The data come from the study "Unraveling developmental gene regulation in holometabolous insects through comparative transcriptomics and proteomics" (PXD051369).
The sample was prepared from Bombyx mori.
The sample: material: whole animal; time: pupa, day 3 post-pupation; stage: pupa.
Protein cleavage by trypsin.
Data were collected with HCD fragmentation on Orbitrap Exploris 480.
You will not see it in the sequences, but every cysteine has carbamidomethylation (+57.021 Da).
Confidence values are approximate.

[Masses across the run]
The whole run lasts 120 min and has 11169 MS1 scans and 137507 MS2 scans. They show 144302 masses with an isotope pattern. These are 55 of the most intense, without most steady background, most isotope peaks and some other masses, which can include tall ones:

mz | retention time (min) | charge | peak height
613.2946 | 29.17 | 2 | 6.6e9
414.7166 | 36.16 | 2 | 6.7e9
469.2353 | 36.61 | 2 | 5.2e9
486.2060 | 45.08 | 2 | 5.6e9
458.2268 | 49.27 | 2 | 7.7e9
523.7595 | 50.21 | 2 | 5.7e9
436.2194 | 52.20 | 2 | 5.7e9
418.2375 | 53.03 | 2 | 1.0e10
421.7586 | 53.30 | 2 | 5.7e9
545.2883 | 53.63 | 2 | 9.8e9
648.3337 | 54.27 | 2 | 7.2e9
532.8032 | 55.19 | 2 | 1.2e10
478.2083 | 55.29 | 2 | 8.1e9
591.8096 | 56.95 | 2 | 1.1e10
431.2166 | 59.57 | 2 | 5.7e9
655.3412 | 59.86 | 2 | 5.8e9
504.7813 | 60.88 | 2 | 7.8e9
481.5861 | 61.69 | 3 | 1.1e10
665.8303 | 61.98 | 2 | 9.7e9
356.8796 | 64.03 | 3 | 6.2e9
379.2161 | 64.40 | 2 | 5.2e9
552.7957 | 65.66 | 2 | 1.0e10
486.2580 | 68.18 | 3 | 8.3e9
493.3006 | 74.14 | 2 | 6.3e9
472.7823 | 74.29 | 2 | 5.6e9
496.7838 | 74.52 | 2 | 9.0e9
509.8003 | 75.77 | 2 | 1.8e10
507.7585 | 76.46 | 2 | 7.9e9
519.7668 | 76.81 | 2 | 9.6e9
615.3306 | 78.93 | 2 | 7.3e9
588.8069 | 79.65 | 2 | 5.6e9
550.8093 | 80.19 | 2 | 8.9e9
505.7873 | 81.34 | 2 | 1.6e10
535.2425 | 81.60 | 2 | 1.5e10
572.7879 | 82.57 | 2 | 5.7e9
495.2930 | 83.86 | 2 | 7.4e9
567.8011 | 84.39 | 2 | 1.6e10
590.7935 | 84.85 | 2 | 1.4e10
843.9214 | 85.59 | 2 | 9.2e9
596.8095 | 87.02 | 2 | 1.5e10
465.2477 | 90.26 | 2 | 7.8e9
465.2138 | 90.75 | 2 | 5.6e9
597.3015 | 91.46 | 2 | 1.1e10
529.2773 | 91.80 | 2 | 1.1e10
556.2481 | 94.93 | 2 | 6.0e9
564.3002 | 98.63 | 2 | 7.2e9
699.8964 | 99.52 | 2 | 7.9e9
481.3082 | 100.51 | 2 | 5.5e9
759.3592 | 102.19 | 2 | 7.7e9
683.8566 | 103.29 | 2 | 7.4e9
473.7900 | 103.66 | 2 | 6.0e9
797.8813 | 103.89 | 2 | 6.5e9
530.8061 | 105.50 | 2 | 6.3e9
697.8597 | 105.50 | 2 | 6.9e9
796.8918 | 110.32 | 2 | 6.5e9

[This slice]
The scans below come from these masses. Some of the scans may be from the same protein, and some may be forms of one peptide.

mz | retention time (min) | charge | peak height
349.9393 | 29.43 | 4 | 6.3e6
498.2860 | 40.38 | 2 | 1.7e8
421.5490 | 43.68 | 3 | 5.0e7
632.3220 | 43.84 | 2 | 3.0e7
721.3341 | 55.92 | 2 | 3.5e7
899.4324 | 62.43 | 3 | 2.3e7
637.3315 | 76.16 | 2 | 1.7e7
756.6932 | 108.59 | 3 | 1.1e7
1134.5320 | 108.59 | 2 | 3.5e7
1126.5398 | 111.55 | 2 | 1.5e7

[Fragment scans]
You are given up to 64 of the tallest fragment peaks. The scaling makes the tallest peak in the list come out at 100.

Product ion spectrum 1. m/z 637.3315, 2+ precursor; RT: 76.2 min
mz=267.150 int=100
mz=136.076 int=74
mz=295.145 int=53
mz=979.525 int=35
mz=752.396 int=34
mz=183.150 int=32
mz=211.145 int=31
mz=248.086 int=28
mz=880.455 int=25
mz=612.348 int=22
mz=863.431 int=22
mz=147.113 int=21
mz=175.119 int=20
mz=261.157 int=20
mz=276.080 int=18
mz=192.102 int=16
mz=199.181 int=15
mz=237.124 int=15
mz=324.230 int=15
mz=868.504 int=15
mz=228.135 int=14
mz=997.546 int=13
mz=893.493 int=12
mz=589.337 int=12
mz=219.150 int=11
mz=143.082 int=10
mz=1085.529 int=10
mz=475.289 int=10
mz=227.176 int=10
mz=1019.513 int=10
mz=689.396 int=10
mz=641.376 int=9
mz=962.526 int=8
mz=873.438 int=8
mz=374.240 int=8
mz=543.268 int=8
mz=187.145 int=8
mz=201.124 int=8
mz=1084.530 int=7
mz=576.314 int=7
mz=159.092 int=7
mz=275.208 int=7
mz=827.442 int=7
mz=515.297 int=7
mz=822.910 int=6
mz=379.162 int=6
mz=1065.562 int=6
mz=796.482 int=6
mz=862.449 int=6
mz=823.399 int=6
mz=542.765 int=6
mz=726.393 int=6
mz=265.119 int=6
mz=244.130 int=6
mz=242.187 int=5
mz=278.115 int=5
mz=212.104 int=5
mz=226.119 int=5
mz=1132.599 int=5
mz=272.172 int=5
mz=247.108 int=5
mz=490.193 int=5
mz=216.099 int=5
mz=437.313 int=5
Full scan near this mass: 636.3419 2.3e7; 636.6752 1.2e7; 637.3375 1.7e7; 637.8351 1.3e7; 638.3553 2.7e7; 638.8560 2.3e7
Assignment: FFVQYNTLNK
Confidence: 0.99
Lower-ranked matches: n/a
Labelled peaks:
m/z 136.076: imm. Y
m/z 147.113: y1
m/z 216.099: internal NT
m/z 228.135: internal VQ
m/z 244.130: y2-NH3
m/z 261.157: y2
m/z 267.150: a2
m/z 278.115: internal YN
m/z 295.145: b2
m/z 374.240: y3
m/z 379.162: internal YNT
m/z 475.289: y4
m/z 589.337: y5
m/z 752.396: y6
m/z 862.449: y7-H2O
m/z 863.431: y7-NH3
m/z 880.455: y7
m/z 979.525: y8
Looks chimeric with: IPIILADSPCTNPPKDR (3+, m/z 636.34): y1 175.119, b2 211.145, b3 324.230, b4 437.313, y4 515.297, y5 612.348, y6 726.393, y7 827.442, y9 1084.530

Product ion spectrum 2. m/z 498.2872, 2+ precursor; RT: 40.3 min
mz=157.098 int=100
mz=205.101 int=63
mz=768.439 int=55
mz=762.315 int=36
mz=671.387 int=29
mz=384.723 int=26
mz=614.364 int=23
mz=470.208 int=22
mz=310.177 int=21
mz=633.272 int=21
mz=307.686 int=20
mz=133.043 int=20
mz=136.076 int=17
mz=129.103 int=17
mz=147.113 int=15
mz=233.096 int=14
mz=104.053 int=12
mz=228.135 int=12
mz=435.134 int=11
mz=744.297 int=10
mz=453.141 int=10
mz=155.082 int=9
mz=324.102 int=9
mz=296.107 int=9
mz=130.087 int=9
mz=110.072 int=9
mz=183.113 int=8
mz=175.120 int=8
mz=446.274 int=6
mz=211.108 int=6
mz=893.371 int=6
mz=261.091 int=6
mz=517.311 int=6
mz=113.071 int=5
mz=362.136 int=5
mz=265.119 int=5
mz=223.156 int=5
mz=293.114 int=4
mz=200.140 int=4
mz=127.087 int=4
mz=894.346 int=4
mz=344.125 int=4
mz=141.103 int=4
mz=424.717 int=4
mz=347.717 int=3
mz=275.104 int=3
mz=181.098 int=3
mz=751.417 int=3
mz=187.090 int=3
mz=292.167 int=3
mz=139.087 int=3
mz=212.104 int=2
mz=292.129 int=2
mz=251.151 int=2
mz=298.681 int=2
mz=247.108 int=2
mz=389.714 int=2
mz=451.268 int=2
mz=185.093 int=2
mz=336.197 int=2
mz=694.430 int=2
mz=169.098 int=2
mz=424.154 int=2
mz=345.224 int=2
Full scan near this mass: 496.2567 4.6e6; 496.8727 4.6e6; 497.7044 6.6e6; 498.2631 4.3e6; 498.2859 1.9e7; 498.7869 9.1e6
Assignment: INPGPATAVR
Confidence: 0.99
Lower-ranked matches: n/a
Labelled peaks:
m/z 175.120: y1
m/z 200.140: a2
m/z 211.108: b2-NH3
m/z 228.135: b2
m/z 298.681: y6-H2O(2+)
m/z 307.686: y6(2+)
m/z 336.197: y7(2+)
m/z 345.224: y3
m/z 384.723: y8(2+)
m/z 446.274: y4
m/z 517.311: y5
m/z 614.364: y6
m/z 671.387: y7
m/z 751.417: y8-NH3
m/z 768.439: y8

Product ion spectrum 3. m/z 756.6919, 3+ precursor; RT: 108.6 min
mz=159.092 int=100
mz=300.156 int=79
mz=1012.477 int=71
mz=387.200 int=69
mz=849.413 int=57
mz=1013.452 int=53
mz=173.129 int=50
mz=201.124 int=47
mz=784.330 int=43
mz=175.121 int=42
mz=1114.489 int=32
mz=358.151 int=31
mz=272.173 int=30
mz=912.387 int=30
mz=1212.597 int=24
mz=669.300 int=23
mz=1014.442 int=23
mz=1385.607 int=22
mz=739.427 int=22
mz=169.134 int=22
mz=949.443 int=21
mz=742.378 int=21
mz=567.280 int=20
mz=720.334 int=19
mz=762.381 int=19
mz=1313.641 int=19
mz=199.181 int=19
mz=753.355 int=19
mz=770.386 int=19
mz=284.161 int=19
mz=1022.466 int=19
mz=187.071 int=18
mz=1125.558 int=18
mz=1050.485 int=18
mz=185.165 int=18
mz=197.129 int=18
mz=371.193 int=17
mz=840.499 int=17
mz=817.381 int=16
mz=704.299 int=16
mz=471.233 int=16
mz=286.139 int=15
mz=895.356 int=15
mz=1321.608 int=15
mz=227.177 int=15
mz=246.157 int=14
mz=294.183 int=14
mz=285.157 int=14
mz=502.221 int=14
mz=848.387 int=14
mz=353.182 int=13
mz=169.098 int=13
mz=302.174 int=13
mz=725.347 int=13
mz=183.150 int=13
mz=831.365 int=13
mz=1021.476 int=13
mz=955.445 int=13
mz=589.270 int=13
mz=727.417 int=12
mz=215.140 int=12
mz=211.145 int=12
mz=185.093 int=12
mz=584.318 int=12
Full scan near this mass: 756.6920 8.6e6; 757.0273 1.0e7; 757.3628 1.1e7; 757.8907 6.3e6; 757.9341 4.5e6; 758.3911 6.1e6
Assignment: ADILGNWIGDVTTQDNM(ox)NFK
Confidence: 0.99
Lower-ranked matches: n/a
Labelled peaks:
m/z 159.092: imm. W
m/z 187.071: b2
m/z 285.157: internal LGN
m/z 286.139: internal IGD
m/z 294.183: y2
m/z 300.156: b3
m/z 358.151: internal GNW
m/z 471.233: internal LGNW
m/z 567.280: b6-NH3
m/z 669.300: y5
m/z 720.334: y6-CH4SO
m/z 753.355: b7-NH3
m/z 770.386: b7
m/z 784.330: y6
m/z 848.387: y7-CH4SO
m/z 895.356: y7-NH3
m/z 912.387: y7
m/z 949.443: y8-CH4SO
m/z 1013.452: y8
m/z 1050.485: y9-CH4SO
m/z 1114.489: y9
m/z 1321.608: y12-CH4SO
m/z 1385.607: y12
Looks chimeric with: SLTSLYSFIDPDR (2+, m/z 757.38): y1 175.121, b2 201.124, b3 302.174, y3 387.200, y6 762.381, y7 849.413, y8 1012.477, y9 1125.558, y10 1212.597, y11 1313.641

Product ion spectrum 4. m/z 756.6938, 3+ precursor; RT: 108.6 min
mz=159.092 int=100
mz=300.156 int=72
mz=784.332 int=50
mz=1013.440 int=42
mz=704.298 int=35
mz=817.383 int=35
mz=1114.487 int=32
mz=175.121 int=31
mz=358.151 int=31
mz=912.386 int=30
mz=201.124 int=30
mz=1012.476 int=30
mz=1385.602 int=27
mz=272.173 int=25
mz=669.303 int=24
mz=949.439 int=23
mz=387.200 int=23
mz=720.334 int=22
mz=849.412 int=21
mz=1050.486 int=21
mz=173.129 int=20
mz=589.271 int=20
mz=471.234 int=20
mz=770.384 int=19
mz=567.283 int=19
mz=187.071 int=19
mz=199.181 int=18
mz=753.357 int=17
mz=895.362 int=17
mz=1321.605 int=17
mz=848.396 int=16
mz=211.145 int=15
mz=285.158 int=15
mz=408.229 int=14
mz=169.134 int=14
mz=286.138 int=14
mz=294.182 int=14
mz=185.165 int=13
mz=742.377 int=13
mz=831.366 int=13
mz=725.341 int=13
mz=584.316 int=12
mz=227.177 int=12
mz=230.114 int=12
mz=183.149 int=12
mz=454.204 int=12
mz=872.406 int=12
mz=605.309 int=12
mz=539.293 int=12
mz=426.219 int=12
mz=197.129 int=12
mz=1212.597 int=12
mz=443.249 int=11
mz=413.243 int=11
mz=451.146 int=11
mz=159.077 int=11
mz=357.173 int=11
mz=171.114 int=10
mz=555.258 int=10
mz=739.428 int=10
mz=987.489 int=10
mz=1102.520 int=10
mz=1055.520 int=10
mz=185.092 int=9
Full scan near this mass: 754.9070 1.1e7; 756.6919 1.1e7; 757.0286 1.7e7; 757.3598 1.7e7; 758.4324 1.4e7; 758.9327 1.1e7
Same precursor as scan 3 and at about the same time. Recurring here: that scan's b7, y2, y5, y6, y7, y8, y9 and y12.
Assignment: ADILGNWIGDVTTQDNM(ox)NFK
Confidence: 0.99
Lower-ranked matches: n/a
Labelled peaks:
m/z 159.077: a2
m/z 159.092: imm. W
m/z 171.114: internal LG
m/z 187.071: b2
m/z 199.181: internal IL-CO
m/z 227.177: internal IL
m/z 230.114: internal TQ
m/z 285.158: internal LGN
m/z 286.138: internal IGD
m/z 294.182: y2
m/z 300.156: b3
m/z 358.151: internal GNW
m/z 408.229: y3
m/z 413.243: b4
m/z 471.234: internal LGNW
m/z 555.258: y4
m/z 567.283: b6-NH3
m/z 605.309: y5-CH4SO
m/z 669.303: y5
m/z 720.334: y6-CH4SO
m/z 753.357: b7-NH3
m/z 770.384: b7
m/z 784.332: y6
m/z 848.396: y7-CH4SO
m/z 895.362: y7-NH3
m/z 912.386: y7
m/z 949.439: y8-CH4SO
m/z 1013.440: y8
m/z 1050.486: y9-CH4SO
m/z 1055.520: b10
m/z 1114.487: y9
m/z 1321.605: y12-CH4SO
m/z 1385.602: y12
Looks chimeric with: SLTSLYSFIDPDR (2+, m/z 757.38): y1 175.121, b2 201.124, y3 387.200, y7 849.412, y8 1012.476, y10 1212.597

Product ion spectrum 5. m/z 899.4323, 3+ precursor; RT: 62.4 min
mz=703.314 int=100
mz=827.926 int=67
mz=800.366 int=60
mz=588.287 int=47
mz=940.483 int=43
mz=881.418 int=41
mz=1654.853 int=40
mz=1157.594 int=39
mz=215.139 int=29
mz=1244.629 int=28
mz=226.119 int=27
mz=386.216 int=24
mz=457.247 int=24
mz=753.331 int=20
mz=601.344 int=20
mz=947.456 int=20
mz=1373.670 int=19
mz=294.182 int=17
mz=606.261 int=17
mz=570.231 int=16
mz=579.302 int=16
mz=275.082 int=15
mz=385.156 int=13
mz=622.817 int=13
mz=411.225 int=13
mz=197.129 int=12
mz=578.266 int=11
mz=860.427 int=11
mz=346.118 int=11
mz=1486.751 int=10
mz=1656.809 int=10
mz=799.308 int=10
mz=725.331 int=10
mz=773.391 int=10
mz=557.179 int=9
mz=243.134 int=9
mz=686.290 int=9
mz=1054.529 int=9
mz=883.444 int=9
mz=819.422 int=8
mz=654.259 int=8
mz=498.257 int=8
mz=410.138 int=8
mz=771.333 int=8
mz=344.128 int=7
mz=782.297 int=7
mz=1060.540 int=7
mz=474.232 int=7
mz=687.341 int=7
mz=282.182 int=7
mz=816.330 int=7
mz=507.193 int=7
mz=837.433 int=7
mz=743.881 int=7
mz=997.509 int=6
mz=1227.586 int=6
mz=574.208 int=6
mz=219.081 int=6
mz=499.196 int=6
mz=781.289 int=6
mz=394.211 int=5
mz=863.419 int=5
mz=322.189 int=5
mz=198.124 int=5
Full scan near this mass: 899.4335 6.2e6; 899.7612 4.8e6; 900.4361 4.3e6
Assignment: EICNANNPQPALESPLSSGDSKPNR isolated at M+1
Confidence: 0.99
Lower-ranked matches: n/a
Labelled peaks:
m/z 198.124: internal PQ-CO
m/z 215.139: a2
m/z 226.119: internal PQ
m/z 243.134: b2
m/z 275.082: internal CN
m/z 282.182: internal PAL
m/z 346.118: internal CNA
m/z 385.156: b3-H2O
m/z 386.216: y3
m/z 394.211: internal PQPA
m/z 411.225: internal PALE
m/z 474.232: y9(2+)
m/z 498.257: internal PALES
m/z 499.196: b4-H2O
m/z 570.231: b5-H2O
m/z 579.302: y11(2+)
m/z 601.344: y5
m/z 622.817: y12(2+)
m/z 687.341: y13(2+)
m/z 743.881: y14(2+)
m/z 773.391: y7
m/z 799.308: b7-NH3
m/z 816.330: b7
m/z 827.926: y16(2+)
m/z 860.427: y8
m/z 883.444: y17-NH3(2+)
m/z 940.483: y18(2+)
m/z 947.456: y9
m/z 997.509: y19(2+)
m/z 1054.529: y20(2+)
m/z 1060.540: y10
m/z 1157.594: y11
m/z 1244.629: y12
m/z 1373.670: y13
m/z 1486.751: y14
m/z 1654.853: y16

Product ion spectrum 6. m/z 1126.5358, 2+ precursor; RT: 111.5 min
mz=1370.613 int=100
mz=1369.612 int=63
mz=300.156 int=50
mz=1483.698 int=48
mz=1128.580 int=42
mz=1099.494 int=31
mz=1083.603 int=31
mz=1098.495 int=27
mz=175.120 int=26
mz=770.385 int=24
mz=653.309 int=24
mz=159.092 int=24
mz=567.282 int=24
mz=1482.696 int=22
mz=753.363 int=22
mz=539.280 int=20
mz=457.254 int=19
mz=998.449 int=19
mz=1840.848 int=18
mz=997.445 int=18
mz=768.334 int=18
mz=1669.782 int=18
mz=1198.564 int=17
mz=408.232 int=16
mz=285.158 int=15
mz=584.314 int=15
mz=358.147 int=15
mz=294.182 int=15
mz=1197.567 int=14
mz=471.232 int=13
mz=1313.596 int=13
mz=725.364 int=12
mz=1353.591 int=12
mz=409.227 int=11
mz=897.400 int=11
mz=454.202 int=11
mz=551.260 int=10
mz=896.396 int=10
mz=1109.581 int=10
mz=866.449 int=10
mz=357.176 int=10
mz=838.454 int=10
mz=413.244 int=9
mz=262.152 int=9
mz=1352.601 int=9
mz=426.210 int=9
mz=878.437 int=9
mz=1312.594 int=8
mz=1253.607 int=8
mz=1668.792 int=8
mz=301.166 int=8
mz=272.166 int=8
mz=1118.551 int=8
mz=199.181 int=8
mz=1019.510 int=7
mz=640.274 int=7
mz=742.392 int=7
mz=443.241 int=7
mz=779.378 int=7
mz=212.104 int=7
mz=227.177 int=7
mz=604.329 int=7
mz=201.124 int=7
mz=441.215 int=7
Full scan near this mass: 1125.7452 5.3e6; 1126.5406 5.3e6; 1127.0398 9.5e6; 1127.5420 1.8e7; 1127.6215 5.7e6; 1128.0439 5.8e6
Compared with scan 3, the neutral mass is about 16.00 Da lighter. Recurring here: scan 3's b3, b7 and y2. Moved by the same mass: scan 3's y5 to 653.309, y6 to 768.334, y7 to 896.396, y8 to 997.445, y9 to 1098.495.
Assignment: ADILGNWIGDVTTQDNMNFK
Confidence: 0.99
Lower-ranked matches: n/a
Labelled peaks:
m/z 159.092: imm. W
m/z 285.158: internal LGN
m/z 294.182: y2
m/z 300.156: b3
m/z 408.232: y3
m/z 413.244: b4
m/z 567.282: b6-NH3
m/z 584.314: b6
m/z 653.309: y5
m/z 742.392: a7
m/z 753.363: b7-NH3
m/z 768.334: y6
m/z 770.385: b7
m/z 866.449: b8-NH3
m/z 896.396: y7
m/z 897.400: y7 isotope
m/z 997.445: y8
m/z 998.449: y8 isotope
m/z 1098.495: y9
m/z 1099.494: y9 isotope
m/z 1197.567: y10
m/z 1198.564: y10 isotope
m/z 1312.594: y11
m/z 1313.596: y11 isotope
m/z 1352.601: y12-NH3
m/z 1369.612: y12
m/z 1370.613: y12 isotope
m/z 1482.696: y13
m/z 1668.792: y14

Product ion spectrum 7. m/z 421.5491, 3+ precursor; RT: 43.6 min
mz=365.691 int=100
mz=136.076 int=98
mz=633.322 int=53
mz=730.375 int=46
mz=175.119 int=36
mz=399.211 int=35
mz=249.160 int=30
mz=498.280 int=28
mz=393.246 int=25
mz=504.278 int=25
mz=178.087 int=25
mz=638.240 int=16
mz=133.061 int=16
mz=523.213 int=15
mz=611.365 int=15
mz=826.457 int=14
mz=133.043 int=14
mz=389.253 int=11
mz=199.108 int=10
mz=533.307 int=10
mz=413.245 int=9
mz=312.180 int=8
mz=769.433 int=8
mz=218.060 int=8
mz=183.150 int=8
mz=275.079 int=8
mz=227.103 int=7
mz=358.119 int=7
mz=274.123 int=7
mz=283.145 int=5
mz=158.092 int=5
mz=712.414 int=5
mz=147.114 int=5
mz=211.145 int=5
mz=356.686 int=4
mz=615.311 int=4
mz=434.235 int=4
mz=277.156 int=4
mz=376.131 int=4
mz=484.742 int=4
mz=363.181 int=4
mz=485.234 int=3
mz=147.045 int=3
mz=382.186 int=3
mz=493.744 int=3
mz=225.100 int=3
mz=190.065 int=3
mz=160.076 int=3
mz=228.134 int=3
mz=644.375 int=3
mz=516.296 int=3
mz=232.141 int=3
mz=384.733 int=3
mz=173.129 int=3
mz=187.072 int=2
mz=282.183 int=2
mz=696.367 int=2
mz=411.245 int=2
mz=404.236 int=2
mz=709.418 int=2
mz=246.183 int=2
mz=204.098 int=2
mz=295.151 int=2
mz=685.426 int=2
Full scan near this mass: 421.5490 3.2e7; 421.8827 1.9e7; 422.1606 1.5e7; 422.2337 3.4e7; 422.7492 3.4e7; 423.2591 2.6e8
Assignment: YICGGTLVSHR
Confidence: 0.99
Lower-ranked matches: n/a
Labelled peaks:
m/z 133.043: imm. C(cam)
m/z 136.076: imm. Y
m/z 158.092: y1-NH3
m/z 175.119: y1
m/z 249.160: a2
m/z 277.156: b2
m/z 295.151: y2-NH3
m/z 312.180: y2
m/z 376.131: internal CGGT
m/z 382.186: y3-NH3
m/z 399.211: y3
m/z 484.742: y9-H2O(2+)
m/z 485.234: y9-NH3(2+)
m/z 493.744: y9(2+)
m/z 498.280: y4
m/z 611.365: y5
m/z 712.414: y6
m/z 769.433: y7
m/z 826.457: y8
Looks chimeric with: LPEDTLR (2+, m/z 422.23): b2 211.145, y3 389.253, y4 504.278, y5 633.322, y6 730.375

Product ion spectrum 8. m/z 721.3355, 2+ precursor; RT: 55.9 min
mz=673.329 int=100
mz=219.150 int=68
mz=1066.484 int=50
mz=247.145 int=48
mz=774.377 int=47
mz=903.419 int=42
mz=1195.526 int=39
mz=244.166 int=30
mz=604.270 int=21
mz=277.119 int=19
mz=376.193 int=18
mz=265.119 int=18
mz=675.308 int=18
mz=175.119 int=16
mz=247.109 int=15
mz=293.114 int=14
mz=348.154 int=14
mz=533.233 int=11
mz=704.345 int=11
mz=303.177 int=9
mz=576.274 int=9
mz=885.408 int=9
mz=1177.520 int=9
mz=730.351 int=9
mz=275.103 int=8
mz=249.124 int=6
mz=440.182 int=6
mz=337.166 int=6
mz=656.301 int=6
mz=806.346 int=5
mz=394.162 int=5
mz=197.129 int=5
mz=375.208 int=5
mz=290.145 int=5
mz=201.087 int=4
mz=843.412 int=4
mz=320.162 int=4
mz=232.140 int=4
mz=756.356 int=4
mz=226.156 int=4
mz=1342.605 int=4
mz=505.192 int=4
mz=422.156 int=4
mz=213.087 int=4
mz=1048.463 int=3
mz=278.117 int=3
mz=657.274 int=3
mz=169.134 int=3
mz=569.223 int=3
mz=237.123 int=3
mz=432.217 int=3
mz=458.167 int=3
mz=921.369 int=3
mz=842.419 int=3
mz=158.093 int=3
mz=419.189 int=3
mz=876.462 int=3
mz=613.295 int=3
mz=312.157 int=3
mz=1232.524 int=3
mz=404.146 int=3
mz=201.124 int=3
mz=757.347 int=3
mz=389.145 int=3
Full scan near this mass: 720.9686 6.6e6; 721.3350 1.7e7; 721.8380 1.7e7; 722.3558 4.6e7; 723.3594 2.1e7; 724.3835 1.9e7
Assignment: VFEYETPGSEAGR
Confidence: 0.99
Lower-ranked matches: n/a
Labelled peaks:
m/z 158.093: y1-NH3
m/z 175.119: y1
m/z 201.087: internal EA
m/z 219.150: a2
m/z 232.140: y2
m/z 247.145: b2
m/z 249.124: internal FE-CO
m/z 265.119: internal EY-CO
m/z 275.103: internal EY-H2O
m/z 277.119: internal FE
m/z 293.114: internal EY
m/z 303.177: y3
m/z 337.166: y7(2+)
m/z 376.193: b3
m/z 394.162: internal YET
m/z 404.146: internal EYE-H2O
m/z 422.156: internal EYE
m/z 432.217: y4
m/z 440.182: internal FEY
m/z 569.223: internal FEYE
m/z 576.274: y6
m/z 656.301: y7-NH3
m/z 673.329: y7
m/z 757.347: y8-NH3
m/z 774.377: y8
m/z 885.408: y9-H2O
m/z 903.419: y9
m/z 1048.463: y10-H2O
m/z 1066.484: y10
m/z 1177.520: y11-H2O
m/z 1195.526: y11
m/z 1342.605: y12

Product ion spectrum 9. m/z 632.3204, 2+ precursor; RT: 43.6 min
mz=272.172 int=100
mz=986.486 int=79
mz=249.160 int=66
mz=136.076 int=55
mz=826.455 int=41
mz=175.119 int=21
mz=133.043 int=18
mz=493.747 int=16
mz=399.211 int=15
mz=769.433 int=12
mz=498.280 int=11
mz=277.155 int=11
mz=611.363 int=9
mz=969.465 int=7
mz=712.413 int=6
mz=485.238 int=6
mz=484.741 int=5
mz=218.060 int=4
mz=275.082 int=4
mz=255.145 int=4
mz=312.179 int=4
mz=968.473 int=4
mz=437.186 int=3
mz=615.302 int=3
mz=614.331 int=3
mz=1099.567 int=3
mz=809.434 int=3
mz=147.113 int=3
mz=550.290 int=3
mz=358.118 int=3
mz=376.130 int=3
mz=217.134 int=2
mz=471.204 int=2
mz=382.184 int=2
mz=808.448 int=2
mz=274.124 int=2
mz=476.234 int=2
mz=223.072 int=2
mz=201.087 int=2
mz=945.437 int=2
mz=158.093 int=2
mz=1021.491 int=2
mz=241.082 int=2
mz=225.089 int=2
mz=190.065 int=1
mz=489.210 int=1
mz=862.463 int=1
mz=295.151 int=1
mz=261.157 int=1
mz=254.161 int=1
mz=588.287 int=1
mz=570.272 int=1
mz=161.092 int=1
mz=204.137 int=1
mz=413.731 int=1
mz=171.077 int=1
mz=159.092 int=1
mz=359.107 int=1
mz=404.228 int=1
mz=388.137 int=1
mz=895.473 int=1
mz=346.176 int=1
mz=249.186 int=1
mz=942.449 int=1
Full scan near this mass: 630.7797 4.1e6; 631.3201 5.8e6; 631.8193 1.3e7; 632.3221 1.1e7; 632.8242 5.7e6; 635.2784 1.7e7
Assignment: YICGGTLVSHR isolated at M+1
Confidence: 0.99
Lower-ranked matches: n/a
Labelled peaks:
m/z 133.043: imm. C(cam)
m/z 136.076: imm. Y
m/z 158.093: y1-NH3
m/z 175.119: y1
m/z 190.065: internal CG-CO
m/z 218.060: internal CG
m/z 249.160: a2
m/z 274.124: internal IC
m/z 275.082: internal CGG
m/z 277.155: b2
m/z 295.151: y2-NH3
m/z 312.179: y2
m/z 376.130: internal CGGT
m/z 382.184: y3-NH3
m/z 399.211: y3
m/z 413.731: y8(2+)
m/z 437.186: b3
m/z 484.741: y9-H2O(2+)
m/z 485.238: y9-NH3(2+)
m/z 493.747: y9(2+)
m/z 498.280: y4
m/z 550.290: y10(2+)
m/z 611.363: y5
m/z 712.413: y6
m/z 769.433: y7
m/z 808.448: y8-H2O
m/z 809.434: y8-NH3
m/z 826.455: y8
m/z 968.473: y9-H2O
m/z 969.465: y9-NH3
m/z 986.486: y9
m/z 1099.567: y10

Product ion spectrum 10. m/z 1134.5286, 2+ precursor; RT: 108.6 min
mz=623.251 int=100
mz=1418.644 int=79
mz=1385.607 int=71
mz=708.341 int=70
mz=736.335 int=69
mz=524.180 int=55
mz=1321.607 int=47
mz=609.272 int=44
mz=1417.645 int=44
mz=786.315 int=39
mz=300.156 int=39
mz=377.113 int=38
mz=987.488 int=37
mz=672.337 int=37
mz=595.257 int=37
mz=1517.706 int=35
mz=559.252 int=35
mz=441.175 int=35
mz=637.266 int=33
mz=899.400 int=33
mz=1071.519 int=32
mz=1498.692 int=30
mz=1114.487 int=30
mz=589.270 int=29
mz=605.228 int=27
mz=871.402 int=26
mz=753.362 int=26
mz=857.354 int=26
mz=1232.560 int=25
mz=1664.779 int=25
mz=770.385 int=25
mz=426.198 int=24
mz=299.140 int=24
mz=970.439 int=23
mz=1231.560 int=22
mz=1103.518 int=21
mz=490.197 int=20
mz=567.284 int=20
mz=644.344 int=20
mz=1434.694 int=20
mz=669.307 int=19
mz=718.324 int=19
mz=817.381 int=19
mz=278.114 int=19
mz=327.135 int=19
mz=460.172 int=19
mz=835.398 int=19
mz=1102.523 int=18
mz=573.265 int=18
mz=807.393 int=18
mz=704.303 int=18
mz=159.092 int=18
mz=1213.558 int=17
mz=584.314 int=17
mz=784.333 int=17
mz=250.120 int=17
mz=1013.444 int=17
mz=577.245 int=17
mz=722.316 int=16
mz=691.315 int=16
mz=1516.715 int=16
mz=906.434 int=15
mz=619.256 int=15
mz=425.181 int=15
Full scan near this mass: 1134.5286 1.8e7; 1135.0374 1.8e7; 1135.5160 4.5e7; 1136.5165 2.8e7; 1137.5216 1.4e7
The same neutral mass as scan 3, in a different charge state and at about the same time. The peaks in common include scan 3's b3, b7, y5, y6, y8, y9 and y12.
Assignment: ADILGNWIGDVTTQDNM(ox)NFK
Confidence: 0.90
Lower-ranked matches: n/a
Labelled peaks:
m/z 159.092: imm. W
m/z 300.156: b3
m/z 567.284: b6-NH3
m/z 669.307: y5
m/z 753.362: b7-NH3
m/z 770.385: b7
m/z 784.333: y6
m/z 1013.444: y8
m/z 1114.487: y9
m/z 1213.558: y10
m/z 1321.607: y12-CH4SO
m/z 1385.607: y12
m/z 1434.694: y13-CH4SO
m/z 1498.692: y13

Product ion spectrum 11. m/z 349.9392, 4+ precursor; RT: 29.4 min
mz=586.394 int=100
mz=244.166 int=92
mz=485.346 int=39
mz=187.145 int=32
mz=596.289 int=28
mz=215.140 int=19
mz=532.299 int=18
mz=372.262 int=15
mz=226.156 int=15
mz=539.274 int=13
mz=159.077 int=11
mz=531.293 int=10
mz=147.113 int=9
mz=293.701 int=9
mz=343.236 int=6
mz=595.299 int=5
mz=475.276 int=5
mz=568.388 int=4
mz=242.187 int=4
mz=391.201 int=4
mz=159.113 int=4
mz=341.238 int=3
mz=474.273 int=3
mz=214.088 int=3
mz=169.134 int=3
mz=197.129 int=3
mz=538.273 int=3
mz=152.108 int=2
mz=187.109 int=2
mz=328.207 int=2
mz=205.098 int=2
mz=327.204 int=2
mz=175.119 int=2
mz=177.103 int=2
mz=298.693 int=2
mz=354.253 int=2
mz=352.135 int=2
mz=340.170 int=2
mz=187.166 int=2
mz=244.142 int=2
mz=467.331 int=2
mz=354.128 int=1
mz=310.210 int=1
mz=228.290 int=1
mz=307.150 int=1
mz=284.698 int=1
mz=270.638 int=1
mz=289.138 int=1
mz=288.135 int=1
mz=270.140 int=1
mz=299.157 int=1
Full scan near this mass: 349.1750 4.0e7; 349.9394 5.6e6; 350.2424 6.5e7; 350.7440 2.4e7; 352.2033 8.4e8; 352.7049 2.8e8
Assignment: no reliable match

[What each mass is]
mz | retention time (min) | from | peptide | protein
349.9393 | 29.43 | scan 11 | unknown | -
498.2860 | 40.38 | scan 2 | INPGPATAVR | Peptidase S1 domain-containing protein (A0A8R2DN59)
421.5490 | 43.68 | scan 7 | YICGGTLVSHR | Peptidase S1 domain-containing protein (A0A8R2DN59)
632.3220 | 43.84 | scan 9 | YICGGTLVSHR isolated at M+1 | Peptidase S1 domain-containing protein (A0A8R2DN59)
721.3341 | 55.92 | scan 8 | VFEYETPGSEAGR | Peptidase S1 domain-containing protein (A0A8R2DN59)
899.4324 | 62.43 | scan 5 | EICNANNPQPALESPLSSGDSKPNR isolated at M+1 | Peptidase S1 domain-containing protein (A0A8R2DN59)
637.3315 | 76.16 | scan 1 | FFVQYNTLNK | Peptidase S1 domain-containing protein (A0A8R2DN59)
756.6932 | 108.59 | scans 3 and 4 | ADILGNWIGDVTTQDNM(ox)NFK | Peptidase S1 domain-containing protein (A0A8R2DN59)
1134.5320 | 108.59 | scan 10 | ADILGNWIGDVTTQDNM(ox)NFK | Peptidase S1 domain-containing protein (A0A8R2DN59)
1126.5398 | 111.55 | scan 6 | ADILGNWIGDVTTQDNMNFK | Peptidase S1 domain-containing protein (A0A8R2DN59)

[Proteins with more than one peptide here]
- Scans 1, 2, 3, 4, 5, 6, 7, 8, 9 and 10: 6 peptides of Peptidase S1 domain-containing protein (A0A8R2DN59). These scans cover residues 35-47, 73-92, 100-119, 132-156 and 379-389 of its 605 residues.